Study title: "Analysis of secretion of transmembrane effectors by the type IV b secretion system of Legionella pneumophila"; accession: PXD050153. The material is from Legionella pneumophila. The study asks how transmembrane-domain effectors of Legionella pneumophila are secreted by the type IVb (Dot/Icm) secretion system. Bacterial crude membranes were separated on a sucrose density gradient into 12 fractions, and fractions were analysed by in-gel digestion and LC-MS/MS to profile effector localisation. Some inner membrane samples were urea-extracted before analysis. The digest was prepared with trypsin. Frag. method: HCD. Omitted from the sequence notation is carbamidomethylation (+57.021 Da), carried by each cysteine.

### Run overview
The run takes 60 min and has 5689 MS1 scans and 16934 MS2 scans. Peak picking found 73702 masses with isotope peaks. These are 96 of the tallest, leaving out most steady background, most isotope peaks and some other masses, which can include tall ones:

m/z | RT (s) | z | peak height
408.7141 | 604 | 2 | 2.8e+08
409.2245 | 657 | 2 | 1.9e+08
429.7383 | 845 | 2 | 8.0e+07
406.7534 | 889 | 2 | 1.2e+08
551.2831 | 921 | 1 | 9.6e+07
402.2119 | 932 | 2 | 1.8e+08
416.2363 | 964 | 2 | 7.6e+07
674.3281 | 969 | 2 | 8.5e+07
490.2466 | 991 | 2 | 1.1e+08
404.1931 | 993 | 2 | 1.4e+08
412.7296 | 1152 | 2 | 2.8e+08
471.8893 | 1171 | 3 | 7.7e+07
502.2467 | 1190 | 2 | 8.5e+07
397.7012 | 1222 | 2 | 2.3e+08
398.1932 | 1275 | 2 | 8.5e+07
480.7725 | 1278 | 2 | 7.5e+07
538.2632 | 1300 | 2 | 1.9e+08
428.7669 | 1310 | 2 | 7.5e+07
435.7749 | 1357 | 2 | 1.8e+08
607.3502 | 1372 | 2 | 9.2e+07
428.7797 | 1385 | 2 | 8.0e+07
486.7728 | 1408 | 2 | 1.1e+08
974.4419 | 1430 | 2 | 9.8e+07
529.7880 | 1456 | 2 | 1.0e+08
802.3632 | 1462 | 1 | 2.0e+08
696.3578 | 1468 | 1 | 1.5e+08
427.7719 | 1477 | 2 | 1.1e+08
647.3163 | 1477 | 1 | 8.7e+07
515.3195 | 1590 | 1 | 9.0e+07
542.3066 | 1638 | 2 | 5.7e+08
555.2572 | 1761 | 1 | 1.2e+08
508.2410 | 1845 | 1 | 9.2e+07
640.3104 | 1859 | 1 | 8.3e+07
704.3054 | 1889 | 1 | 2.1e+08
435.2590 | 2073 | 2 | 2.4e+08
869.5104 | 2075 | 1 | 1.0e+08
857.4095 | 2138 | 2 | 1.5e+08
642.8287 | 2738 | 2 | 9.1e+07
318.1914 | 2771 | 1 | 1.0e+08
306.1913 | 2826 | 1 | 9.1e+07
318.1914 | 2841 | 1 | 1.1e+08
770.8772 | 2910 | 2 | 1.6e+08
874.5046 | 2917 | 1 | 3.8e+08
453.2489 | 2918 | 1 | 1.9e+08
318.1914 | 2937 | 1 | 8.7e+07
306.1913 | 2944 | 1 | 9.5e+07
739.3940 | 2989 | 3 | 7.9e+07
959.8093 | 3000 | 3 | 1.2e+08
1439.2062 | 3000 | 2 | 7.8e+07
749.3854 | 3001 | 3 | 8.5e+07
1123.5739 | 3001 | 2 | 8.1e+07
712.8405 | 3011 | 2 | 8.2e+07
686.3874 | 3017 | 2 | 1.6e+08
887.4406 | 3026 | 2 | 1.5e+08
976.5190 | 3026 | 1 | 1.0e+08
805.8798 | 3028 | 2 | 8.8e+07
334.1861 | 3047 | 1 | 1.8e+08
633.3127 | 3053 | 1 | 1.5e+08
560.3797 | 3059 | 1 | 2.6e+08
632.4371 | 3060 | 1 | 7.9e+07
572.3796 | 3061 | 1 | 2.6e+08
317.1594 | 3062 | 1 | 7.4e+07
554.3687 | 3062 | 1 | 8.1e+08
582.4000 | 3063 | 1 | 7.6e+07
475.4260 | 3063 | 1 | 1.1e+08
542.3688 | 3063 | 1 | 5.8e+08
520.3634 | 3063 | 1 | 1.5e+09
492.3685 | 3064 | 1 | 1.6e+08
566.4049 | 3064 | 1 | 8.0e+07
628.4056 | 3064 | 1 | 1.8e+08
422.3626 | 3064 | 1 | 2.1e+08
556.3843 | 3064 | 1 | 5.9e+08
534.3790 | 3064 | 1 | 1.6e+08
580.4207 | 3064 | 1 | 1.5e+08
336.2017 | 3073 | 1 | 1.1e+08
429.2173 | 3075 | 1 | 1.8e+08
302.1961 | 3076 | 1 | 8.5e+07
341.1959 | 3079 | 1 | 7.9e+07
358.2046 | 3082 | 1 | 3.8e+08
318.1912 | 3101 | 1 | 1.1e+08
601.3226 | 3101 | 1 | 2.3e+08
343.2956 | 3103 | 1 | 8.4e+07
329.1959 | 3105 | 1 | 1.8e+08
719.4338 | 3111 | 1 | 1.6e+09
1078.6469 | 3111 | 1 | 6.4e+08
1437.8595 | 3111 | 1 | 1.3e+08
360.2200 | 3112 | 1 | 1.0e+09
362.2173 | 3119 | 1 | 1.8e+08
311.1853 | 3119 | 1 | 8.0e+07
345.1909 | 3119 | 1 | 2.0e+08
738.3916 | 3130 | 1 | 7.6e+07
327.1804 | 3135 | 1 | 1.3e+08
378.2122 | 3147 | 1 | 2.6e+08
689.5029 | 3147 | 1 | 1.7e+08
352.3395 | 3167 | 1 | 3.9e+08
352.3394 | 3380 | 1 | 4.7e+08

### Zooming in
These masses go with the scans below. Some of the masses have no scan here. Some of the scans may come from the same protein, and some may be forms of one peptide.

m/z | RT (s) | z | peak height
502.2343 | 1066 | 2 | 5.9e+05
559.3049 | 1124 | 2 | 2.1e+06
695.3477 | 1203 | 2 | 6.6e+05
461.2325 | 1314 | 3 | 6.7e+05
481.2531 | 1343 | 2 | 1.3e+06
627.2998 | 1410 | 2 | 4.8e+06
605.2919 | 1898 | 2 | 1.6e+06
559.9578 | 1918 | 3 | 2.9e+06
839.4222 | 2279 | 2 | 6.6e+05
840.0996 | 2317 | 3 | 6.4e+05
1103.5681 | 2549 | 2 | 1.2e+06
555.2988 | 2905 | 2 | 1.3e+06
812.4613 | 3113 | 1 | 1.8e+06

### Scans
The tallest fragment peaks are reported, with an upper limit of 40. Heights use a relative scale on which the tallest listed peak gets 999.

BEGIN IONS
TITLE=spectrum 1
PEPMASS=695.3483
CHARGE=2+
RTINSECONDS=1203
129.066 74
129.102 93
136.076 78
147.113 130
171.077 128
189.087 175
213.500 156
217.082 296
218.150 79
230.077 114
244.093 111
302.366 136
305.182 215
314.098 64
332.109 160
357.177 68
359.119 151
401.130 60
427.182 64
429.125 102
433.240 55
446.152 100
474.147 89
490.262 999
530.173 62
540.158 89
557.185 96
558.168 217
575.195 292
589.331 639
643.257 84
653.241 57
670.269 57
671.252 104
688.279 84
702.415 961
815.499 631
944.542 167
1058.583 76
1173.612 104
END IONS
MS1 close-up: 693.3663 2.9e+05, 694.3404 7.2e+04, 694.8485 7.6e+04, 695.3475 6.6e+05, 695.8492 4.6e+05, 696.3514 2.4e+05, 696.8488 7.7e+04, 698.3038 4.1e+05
Peaks accounted for: 129.102 -> y1-H2O, 147.113 -> y1, 189.087 -> a2, 217.082 -> b2, 218.150 -> y2, 230.077 -> internal DN, 244.093 -> internal NE, 305.182 -> y3, 314.098 -> b3-H2O, 332.109 -> b3, 357.177 -> internal NEI, 359.119 -> internal DNE, 429.125 -> b4-NH3, 433.240 -> y4, 446.152 -> b4, 474.147 -> internal DDNE, 490.262 -> y5, 557.185 -> b5-H2O, 558.168 -> b5-NH3, 575.195 -> b5, 589.331 -> y6, 670.269 -> b6-H2O, 671.252 -> b6-NH3, 688.279 -> b6, 702.415 -> y7, 815.499 -> y8, 944.542 -> y9, 1058.583 -> y10, 1173.612 -> y11
Possible identities:
  TDDNEILVGQSAK	confident

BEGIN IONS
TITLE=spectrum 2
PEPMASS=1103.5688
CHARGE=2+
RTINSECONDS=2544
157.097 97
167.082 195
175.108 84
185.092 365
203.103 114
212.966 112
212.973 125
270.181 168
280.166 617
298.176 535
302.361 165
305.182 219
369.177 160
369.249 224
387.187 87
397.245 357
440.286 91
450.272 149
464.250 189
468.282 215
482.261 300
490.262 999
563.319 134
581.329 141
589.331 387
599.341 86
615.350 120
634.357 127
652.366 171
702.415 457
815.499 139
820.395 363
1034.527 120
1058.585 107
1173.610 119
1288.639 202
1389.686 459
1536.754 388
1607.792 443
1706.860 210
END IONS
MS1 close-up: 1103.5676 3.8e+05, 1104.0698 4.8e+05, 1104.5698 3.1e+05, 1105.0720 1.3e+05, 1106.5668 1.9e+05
Against scan 1, this peptide measures about 816.44 Da heavier. Shared peaks include that scan's y3, y5, y6, y7, y8, y10 and y11.
Peaks accounted for: 157.097 -> internal VG, 175.108 -> a2, 185.092 -> b2-H2O, 203.103 -> b2, 280.166 -> internal PSI-H2O, 298.176 -> internal PSI, 305.182 -> y3, 369.177 -> b4-H2O, 387.187 -> b4, 397.245 -> internal PSIV, 468.282 -> internal PSIVA, 482.261 -> b5-H2O, 490.262 -> y5, 581.329 -> b6-H2O, 589.331 -> y6, 599.341 -> b6, 615.350 -> internal PSIVAF, 652.366 -> b7-H2O, 702.415 -> y7, 815.499 -> y8, 1058.585 -> y10, 1173.610 -> y11, 1288.639 -> y12, 1389.686 -> y13, 1536.754 -> y14, 1607.792 -> y15, 1706.860 -> y16
Possible identities:
  TTPSIVAFTDDNEILVGQSAK	confident
Apparently also in the isolation window: VAVGLTEDQFITIPAGQYER, charge 2, m/z 1104.07; its peaks: 270.181 -> b3, 440.286 -> b5, 820.395 -> y7, 1034.527 -> y9

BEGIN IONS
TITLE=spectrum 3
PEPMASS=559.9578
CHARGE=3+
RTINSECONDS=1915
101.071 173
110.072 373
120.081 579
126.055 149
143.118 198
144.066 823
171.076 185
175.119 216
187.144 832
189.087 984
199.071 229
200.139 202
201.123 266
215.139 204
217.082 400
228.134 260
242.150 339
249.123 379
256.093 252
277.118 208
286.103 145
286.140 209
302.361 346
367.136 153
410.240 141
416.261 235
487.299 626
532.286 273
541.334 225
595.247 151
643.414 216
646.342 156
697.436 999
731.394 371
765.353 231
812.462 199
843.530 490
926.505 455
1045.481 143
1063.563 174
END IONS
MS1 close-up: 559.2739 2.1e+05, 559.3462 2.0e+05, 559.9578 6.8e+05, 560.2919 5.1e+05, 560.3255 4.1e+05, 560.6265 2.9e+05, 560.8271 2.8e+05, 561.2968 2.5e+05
Peaks accounted for: 101.071 -> Q immonium, 110.072 -> H immonium, 175.119 -> y1, 189.087 -> a2, 199.071 -> b2-H2O, 217.082 -> b2, 242.150 -> internal LQ, 256.093 -> b3-H2O, 286.140 -> internal GID, 367.136 -> internal HND, 416.261 -> y3, 487.299 -> y4, 532.286 -> y9²⁺, 646.342 -> y11²⁺, 697.436 -> y6, 731.394 -> y13²⁺, 812.462 -> y7, 926.505 -> y8, 1063.563 -> y9
Possible identities:
  DTGIDLHNDPLALQR	confident

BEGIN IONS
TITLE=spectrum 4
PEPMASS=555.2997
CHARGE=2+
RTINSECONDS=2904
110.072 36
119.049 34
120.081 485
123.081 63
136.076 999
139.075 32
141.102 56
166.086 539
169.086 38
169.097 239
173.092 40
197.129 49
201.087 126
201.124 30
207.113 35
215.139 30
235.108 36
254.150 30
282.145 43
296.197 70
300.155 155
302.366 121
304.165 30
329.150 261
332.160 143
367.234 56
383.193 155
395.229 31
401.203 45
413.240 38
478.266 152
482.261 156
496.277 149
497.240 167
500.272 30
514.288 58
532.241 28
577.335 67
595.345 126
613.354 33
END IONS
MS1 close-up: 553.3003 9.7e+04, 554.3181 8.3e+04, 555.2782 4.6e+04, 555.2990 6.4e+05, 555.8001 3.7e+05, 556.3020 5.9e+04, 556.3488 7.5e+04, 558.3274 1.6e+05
Peaks accounted for: 120.081 -> F immonium, 136.076 -> Y immonium, 141.102 -> internal PA-CO, 166.086 -> y1, 169.097 -> internal PA, 173.092 -> a2, 197.129 -> internal VP, 201.087 -> b2, 201.124 -> internal TV, 207.113 -> internal AY-CO, 215.139 -> internal IT, 235.108 -> internal AY, 282.145 -> b3-H2O, 300.155 -> b3, 329.150 -> y2, 332.160 -> internal PAY, 395.229 -> b4-H2O, 413.240 -> b4, 496.277 -> b5-H2O, 497.240 -> y4, 514.288 -> b5, 595.345 -> b6-H2O, 613.354 -> b6
Possible identities:
  EAVITVPAYF	confident

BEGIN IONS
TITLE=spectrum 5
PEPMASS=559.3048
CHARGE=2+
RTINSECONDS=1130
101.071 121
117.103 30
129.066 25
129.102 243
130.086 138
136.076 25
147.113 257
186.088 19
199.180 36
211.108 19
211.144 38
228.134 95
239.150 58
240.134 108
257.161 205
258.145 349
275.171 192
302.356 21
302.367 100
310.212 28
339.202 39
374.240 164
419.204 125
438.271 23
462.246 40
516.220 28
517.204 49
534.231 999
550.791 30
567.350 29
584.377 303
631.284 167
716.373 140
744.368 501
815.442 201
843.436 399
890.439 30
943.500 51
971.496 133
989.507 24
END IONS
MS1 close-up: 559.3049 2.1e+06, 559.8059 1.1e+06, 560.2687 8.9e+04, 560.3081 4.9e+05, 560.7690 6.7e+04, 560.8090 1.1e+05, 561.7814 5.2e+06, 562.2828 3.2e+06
Peaks accounted for: 101.071 -> Q immonium, 129.102 -> y1-H2O, 130.086 -> y1-NH3, 147.113 -> y1, 211.144 -> internal PI, 228.134 -> internal VQ, 257.161 -> y2-H2O, 258.145 -> y2-NH3, 275.171 -> y2, 310.212 -> internal PIV, 374.240 -> y3, 419.204 -> b3, 438.271 -> internal PIVQ, 516.220 -> b4-H2O, 517.204 -> b4-NH3, 534.231 -> b4, 550.791 -> p-NH3²⁺, 567.350 -> y5-NH3, 584.377 -> y5, 631.284 -> b5, 716.373 -> a6, 744.368 -> b6, 815.442 -> a7, 843.436 -> b7, 943.500 -> a8, 971.496 -> b8
Possible identities:
  RFDDPIVQK	confident

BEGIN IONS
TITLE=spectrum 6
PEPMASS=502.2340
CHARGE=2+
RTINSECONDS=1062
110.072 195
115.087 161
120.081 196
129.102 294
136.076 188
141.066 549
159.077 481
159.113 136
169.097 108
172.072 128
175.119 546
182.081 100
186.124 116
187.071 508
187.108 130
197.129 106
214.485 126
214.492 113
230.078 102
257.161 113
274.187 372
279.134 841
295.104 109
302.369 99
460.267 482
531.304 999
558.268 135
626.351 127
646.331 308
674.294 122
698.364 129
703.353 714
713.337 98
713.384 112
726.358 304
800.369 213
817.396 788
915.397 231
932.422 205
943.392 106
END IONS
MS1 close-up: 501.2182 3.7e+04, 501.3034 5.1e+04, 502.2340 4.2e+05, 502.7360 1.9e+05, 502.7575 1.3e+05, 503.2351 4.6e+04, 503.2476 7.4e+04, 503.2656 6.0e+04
Peaks accounted for: 159.077 -> a2, 172.072 -> internal NG, 175.119 -> y1, 187.071 -> b2, 230.078 -> internal DN, 257.161 -> y2-NH3, 274.187 -> y2, 460.267 -> y3, 531.304 -> y4, 646.331 -> y5, 703.353 -> y6, 800.369 -> y7-NH3, 817.396 -> y7, 915.397 -> y8-NH3, 932.422 -> y8
Possible identities:
  ADNGDAWVR	confident

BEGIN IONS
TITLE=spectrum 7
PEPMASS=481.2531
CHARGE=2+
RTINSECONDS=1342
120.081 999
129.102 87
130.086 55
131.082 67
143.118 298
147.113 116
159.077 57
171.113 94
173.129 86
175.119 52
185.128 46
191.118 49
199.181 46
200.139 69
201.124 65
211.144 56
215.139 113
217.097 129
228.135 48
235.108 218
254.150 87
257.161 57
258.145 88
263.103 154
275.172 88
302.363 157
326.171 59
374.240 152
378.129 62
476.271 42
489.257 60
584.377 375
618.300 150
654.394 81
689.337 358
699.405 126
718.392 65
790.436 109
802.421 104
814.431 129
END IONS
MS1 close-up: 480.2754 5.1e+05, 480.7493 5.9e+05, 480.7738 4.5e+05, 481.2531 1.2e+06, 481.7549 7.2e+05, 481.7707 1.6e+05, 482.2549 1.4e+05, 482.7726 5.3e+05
Against scan 5, this peptide measures about 156.10 Da lighter. Shared peaks include scan 5's y1, y2, y3 and y5. Shifted by that mass: that scan's b3 to 263.103 (b2 here), b4 to 378.129 (b3 here).
Peaks accounted for: 120.081 -> F immonium, 129.102 -> y1-H2O, 130.086 -> y1-NH3, 147.113 -> y1, 200.139 -> internal VQ-CO, 211.144 -> internal PI, 228.135 -> internal VQ, 235.108 -> a2, 257.161 -> y2-H2O, 258.145 -> y2-NH3, 263.103 -> b2, 275.172 -> y2, 326.171 -> internal DPI, 374.240 -> y3, 378.129 -> b3, 584.377 -> y5, 699.405 -> y6, 814.431 -> y7
Possible identities:
  FDDPIVQK	confident

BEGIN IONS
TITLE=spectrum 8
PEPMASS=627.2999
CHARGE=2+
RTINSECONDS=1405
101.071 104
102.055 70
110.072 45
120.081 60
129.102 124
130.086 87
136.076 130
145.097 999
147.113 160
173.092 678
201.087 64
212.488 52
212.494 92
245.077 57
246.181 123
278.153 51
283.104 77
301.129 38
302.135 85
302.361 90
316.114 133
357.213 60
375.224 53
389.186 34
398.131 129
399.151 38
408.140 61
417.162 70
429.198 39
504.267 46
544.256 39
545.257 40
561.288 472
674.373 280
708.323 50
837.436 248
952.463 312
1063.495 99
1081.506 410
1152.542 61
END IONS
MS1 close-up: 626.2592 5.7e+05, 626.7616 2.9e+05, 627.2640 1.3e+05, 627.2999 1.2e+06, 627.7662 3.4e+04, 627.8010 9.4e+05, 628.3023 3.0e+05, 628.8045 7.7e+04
Peaks accounted for: 102.055 -> E immonium, 129.102 -> y1-H2O, 130.086 -> y1-NH3, 136.076 -> Y immonium, 145.097 -> a2, 147.113 -> y1, 173.092 -> b2, 201.087 -> internal AE, 245.077 -> internal ED, 246.181 -> y2, 302.135 -> b3, 316.114 -> internal AED, 357.213 -> y3-H2O, 375.224 -> y3, 399.151 -> b4-H2O, 408.140 -> internal EDY, 417.162 -> b4, 429.198 -> internal LGEE, 504.267 -> y4, 561.288 -> y5, 674.373 -> y6, 837.436 -> y7, 952.463 -> y8, 1063.495 -> y9-H2O, 1081.506 -> y9, 1152.542 -> y10
Possible identities:
  TAEDYLGEEVK	confident

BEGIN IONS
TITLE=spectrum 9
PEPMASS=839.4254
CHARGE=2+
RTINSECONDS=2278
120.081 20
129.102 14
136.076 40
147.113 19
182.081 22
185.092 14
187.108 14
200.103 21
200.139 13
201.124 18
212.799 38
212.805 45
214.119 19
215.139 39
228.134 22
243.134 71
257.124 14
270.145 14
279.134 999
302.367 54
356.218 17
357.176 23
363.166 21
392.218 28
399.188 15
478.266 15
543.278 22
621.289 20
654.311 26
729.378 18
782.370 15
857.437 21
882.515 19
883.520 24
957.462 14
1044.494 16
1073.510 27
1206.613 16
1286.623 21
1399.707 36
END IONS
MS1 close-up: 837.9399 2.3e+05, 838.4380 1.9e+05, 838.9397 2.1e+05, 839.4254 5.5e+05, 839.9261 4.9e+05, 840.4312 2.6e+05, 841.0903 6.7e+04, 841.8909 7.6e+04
Peaks accounted for: 136.076 -> Y immonium, 182.081 -> y1, 200.103 -> internal AQ, 200.139 -> internal NL-CO, 201.124 -> internal LS, 214.119 -> internal VN, 215.139 -> a2, 228.134 -> internal NL, 243.134 -> b2, 257.124 -> internal QQ, 279.134 -> y2, 356.218 -> b3, 392.218 -> y3, 729.378 -> b7, 857.437 -> b8, 1073.510 -> b10, 1286.623 -> b12, 1399.707 -> b13
Possible identities:
  IELSSAQQTDVNLPY	confident

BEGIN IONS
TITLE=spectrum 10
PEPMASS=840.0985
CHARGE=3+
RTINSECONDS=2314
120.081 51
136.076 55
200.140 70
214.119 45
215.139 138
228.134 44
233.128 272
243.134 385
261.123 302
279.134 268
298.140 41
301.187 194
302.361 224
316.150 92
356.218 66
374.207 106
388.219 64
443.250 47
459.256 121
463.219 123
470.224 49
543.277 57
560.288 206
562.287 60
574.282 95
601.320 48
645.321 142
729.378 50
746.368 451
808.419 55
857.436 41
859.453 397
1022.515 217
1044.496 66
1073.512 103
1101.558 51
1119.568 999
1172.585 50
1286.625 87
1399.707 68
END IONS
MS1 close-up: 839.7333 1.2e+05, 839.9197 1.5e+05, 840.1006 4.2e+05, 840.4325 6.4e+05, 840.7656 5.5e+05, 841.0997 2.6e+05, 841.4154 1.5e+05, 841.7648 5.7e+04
Relative to scan 9, the neutral mass is about 840.44 Da heavier. The peaks in common include that scan's b2, b3, b7, b8, b10, b12 and b13. Moved by the same mass: scan 9's y1 to 1022.515 (y10 here), y2 to 1119.568 (y11 here).
Peaks accounted for: 136.076 -> Y immonium, 200.140 -> internal NL-CO, 214.119 -> internal VN, 215.139 -> a2, 228.134 -> internal NL, 233.128 -> internal PY-CO, 243.134 -> b2, 261.123 -> internal PY, 279.134 -> y6-NH3²⁺, 298.140 -> internal TDV-H2O, 301.187 -> y3, 316.150 -> internal TDV, 356.218 -> b3, 374.207 -> internal LPY, 388.219 -> y4, 443.250 -> b4, 459.256 -> y5, 560.288 -> y11²⁺, 574.282 -> y6, 601.320 -> b6, 645.321 -> y7, 729.378 -> b7, 746.368 -> y8, 857.436 -> b8, 859.453 -> y9, 1022.515 -> y10, 1073.512 -> b10, 1101.558 -> y11-H2O, 1119.568 -> y11, 1172.585 -> b11, 1286.625 -> b12, 1399.707 -> b13
Possible identities:
  IELSSAQQTDVNLPYITADASGPK	confident

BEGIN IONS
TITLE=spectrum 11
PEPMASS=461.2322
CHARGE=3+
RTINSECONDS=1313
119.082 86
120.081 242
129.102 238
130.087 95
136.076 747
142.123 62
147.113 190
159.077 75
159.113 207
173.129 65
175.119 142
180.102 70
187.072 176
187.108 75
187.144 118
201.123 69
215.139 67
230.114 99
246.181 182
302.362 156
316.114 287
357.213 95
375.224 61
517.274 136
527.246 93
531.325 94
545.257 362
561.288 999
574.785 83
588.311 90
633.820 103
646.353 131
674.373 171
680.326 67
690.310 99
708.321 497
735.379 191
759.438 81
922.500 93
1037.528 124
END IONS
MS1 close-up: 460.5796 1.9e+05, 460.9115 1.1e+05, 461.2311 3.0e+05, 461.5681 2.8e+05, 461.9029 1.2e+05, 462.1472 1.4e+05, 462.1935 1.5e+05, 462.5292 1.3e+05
Compared with scan 8, the neutral mass is about 128.09 Da heavier. Recurring here: scan 8's y1, y2, y3, y5 and y6. Shifted by that mass: that scan's b4 to 545.257 (b5 here).
Peaks accounted for: 129.102 -> y1-H2O, 130.087 -> y1-NH3, 136.076 -> Y immonium, 147.113 -> y1, 159.077 -> internal GE-CO, 187.072 -> internal GE, 246.181 -> y2, 316.114 -> internal AED, 357.213 -> y3-H2O, 375.224 -> y3, 527.246 -> b5-H2O, 545.257 -> b5, 561.288 -> y5, 674.373 -> y6, 680.326 -> a6, 690.310 -> b6-H2O, 708.321 -> b6
Possible identities:
  KTAEDYLGEEVK	confident

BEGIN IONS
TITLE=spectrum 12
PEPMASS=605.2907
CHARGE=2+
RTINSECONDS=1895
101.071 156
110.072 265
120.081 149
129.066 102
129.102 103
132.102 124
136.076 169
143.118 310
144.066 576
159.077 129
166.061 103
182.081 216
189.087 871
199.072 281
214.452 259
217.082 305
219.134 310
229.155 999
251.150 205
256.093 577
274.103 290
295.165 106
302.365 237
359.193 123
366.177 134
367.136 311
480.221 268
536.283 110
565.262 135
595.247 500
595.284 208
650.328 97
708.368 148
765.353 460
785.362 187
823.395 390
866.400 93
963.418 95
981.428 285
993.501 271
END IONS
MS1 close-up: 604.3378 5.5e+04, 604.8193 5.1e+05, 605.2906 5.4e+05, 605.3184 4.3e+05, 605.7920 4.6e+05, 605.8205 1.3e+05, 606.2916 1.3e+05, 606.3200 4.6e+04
Compared with scan 3, this peptide measures about 468.28 Da lighter. The peaks in common include that scan's b2. Moved by the same mass: scan 3's y6 to 229.155 (y2 here), y9 to 595.284 (y5 here).
Peaks accounted for: 110.072 -> H immonium, 132.102 -> y1, 159.077 -> internal TG, 189.087 -> a2, 199.072 -> b2-H2O, 217.082 -> b2, 229.155 -> y2, 251.150 -> internal LH, 256.093 -> b3-H2O, 274.103 -> b3, 366.177 -> internal DLH, 367.136 -> internal HND, 480.221 -> internal DLHN, 595.284 -> y5, 708.368 -> y6, 823.395 -> y7, 866.400 -> b8, 963.418 -> b9-H2O, 981.428 -> b9, 993.501 -> y9
Possible identities:
  DTGIDLHNDPL	confident

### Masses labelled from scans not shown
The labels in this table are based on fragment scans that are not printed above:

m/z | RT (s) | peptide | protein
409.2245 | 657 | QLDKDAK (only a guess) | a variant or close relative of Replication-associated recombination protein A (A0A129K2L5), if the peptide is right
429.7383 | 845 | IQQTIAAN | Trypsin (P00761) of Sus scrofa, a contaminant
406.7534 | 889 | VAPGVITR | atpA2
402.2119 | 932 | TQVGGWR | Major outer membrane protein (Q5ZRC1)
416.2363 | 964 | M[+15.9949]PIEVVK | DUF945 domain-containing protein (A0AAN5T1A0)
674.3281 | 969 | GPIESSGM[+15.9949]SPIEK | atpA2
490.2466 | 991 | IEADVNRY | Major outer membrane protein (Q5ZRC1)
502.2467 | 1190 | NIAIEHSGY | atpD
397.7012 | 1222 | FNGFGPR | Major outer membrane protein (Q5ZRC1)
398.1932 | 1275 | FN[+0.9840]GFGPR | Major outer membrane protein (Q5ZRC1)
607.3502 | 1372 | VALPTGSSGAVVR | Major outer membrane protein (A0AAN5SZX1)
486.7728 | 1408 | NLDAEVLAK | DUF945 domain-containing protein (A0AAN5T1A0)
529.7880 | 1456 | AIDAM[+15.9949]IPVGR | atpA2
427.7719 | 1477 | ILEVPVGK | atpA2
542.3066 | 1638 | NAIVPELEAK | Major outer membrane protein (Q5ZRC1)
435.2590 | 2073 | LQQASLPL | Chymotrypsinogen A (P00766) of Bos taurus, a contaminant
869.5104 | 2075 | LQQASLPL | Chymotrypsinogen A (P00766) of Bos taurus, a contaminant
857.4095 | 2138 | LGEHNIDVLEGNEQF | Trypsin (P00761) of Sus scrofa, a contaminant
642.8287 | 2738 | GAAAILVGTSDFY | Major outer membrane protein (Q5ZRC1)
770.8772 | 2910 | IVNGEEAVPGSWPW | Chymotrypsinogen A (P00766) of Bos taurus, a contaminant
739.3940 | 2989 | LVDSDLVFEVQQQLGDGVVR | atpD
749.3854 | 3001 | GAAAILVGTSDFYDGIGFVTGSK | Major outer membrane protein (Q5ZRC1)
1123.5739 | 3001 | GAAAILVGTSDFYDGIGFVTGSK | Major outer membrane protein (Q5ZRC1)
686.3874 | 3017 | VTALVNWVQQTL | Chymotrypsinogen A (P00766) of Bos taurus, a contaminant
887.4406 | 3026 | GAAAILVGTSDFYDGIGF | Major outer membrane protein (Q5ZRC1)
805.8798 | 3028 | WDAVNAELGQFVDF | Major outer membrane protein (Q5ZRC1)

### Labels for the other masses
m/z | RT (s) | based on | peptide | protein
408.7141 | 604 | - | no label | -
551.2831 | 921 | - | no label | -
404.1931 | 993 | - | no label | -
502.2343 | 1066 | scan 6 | ADNGDAWVR | dnaK
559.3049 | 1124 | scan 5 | RFDDPIVQK | dnaK
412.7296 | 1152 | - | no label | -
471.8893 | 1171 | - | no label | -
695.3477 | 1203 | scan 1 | TDDNEILVGQSAK | dnaK
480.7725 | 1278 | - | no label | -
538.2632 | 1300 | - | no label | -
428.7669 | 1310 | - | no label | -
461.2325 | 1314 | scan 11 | KTAEDYLGEEVK | dnaK
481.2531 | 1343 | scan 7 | FDDPIVQK | dnaK
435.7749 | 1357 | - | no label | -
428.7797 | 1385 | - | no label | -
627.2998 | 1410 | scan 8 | TAEDYLGEEVK | dnaK
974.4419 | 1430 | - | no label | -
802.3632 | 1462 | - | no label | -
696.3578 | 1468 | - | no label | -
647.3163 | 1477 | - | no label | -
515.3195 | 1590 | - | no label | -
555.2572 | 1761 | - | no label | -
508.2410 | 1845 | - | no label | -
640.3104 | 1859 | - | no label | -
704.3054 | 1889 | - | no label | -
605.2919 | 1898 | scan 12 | DTGIDLHNDPL | dnaK
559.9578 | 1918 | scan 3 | DTGIDLHNDPLALQR | dnaK
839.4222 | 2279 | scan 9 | IELSSAQQTDVNLPY | dnaK
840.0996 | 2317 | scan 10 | IELSSAQQTDVNLPYITADASGPK | dnaK
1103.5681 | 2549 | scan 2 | TTPSIVAFTDDNEILVGQSAK | dnaK
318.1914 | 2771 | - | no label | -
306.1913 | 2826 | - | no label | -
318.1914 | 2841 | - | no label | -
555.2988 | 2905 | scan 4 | EAVITVPAYF | dnaK
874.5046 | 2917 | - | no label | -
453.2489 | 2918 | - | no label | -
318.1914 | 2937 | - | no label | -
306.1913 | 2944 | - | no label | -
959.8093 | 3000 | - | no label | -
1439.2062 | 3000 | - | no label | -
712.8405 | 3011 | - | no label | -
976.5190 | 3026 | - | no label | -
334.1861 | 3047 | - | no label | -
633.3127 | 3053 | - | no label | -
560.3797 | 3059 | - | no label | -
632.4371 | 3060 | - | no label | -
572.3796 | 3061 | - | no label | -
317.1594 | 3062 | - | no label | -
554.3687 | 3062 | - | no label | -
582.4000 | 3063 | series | likely an ethoxylated polymer, in a series with steps of C2H4O | -
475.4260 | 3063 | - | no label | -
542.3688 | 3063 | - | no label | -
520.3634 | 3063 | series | likely an ethoxylated polymer, in a series with steps of C2H4O | -
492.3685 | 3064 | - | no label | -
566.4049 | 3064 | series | likely an ethoxylated polymer, in a series with steps of C2H4O | -
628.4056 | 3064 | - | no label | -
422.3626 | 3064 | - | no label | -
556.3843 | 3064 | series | likely an ethoxylated polymer, in a series with steps of C2H4O | -
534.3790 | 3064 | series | likely an ethoxylated polymer, in a series with steps of C2H4O | -
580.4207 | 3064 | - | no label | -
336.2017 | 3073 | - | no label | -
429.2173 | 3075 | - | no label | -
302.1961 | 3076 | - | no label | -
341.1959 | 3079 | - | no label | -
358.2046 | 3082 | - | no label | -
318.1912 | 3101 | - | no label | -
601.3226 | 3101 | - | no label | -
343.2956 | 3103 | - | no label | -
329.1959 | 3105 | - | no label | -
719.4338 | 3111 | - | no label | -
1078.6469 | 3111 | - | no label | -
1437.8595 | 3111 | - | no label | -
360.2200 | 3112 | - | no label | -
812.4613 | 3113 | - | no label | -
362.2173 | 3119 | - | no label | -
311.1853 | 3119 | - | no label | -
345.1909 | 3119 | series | likely an ethoxylated polymer, in a series with steps of C2H4O | -
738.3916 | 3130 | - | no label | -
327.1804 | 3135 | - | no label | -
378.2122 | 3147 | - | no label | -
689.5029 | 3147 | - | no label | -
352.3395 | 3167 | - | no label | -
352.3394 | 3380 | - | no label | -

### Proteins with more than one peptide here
- Scans 1, 2, 3, 4, 5, 6, 7, 8, 9, 10, 11 and 12: 12 peptides of Chaperone protein DnaK (dnaK, O32482). These scans cover residues 35-55, 76-84, 96-104, 125-146, 247-261 and 271-294 of its 644 residues.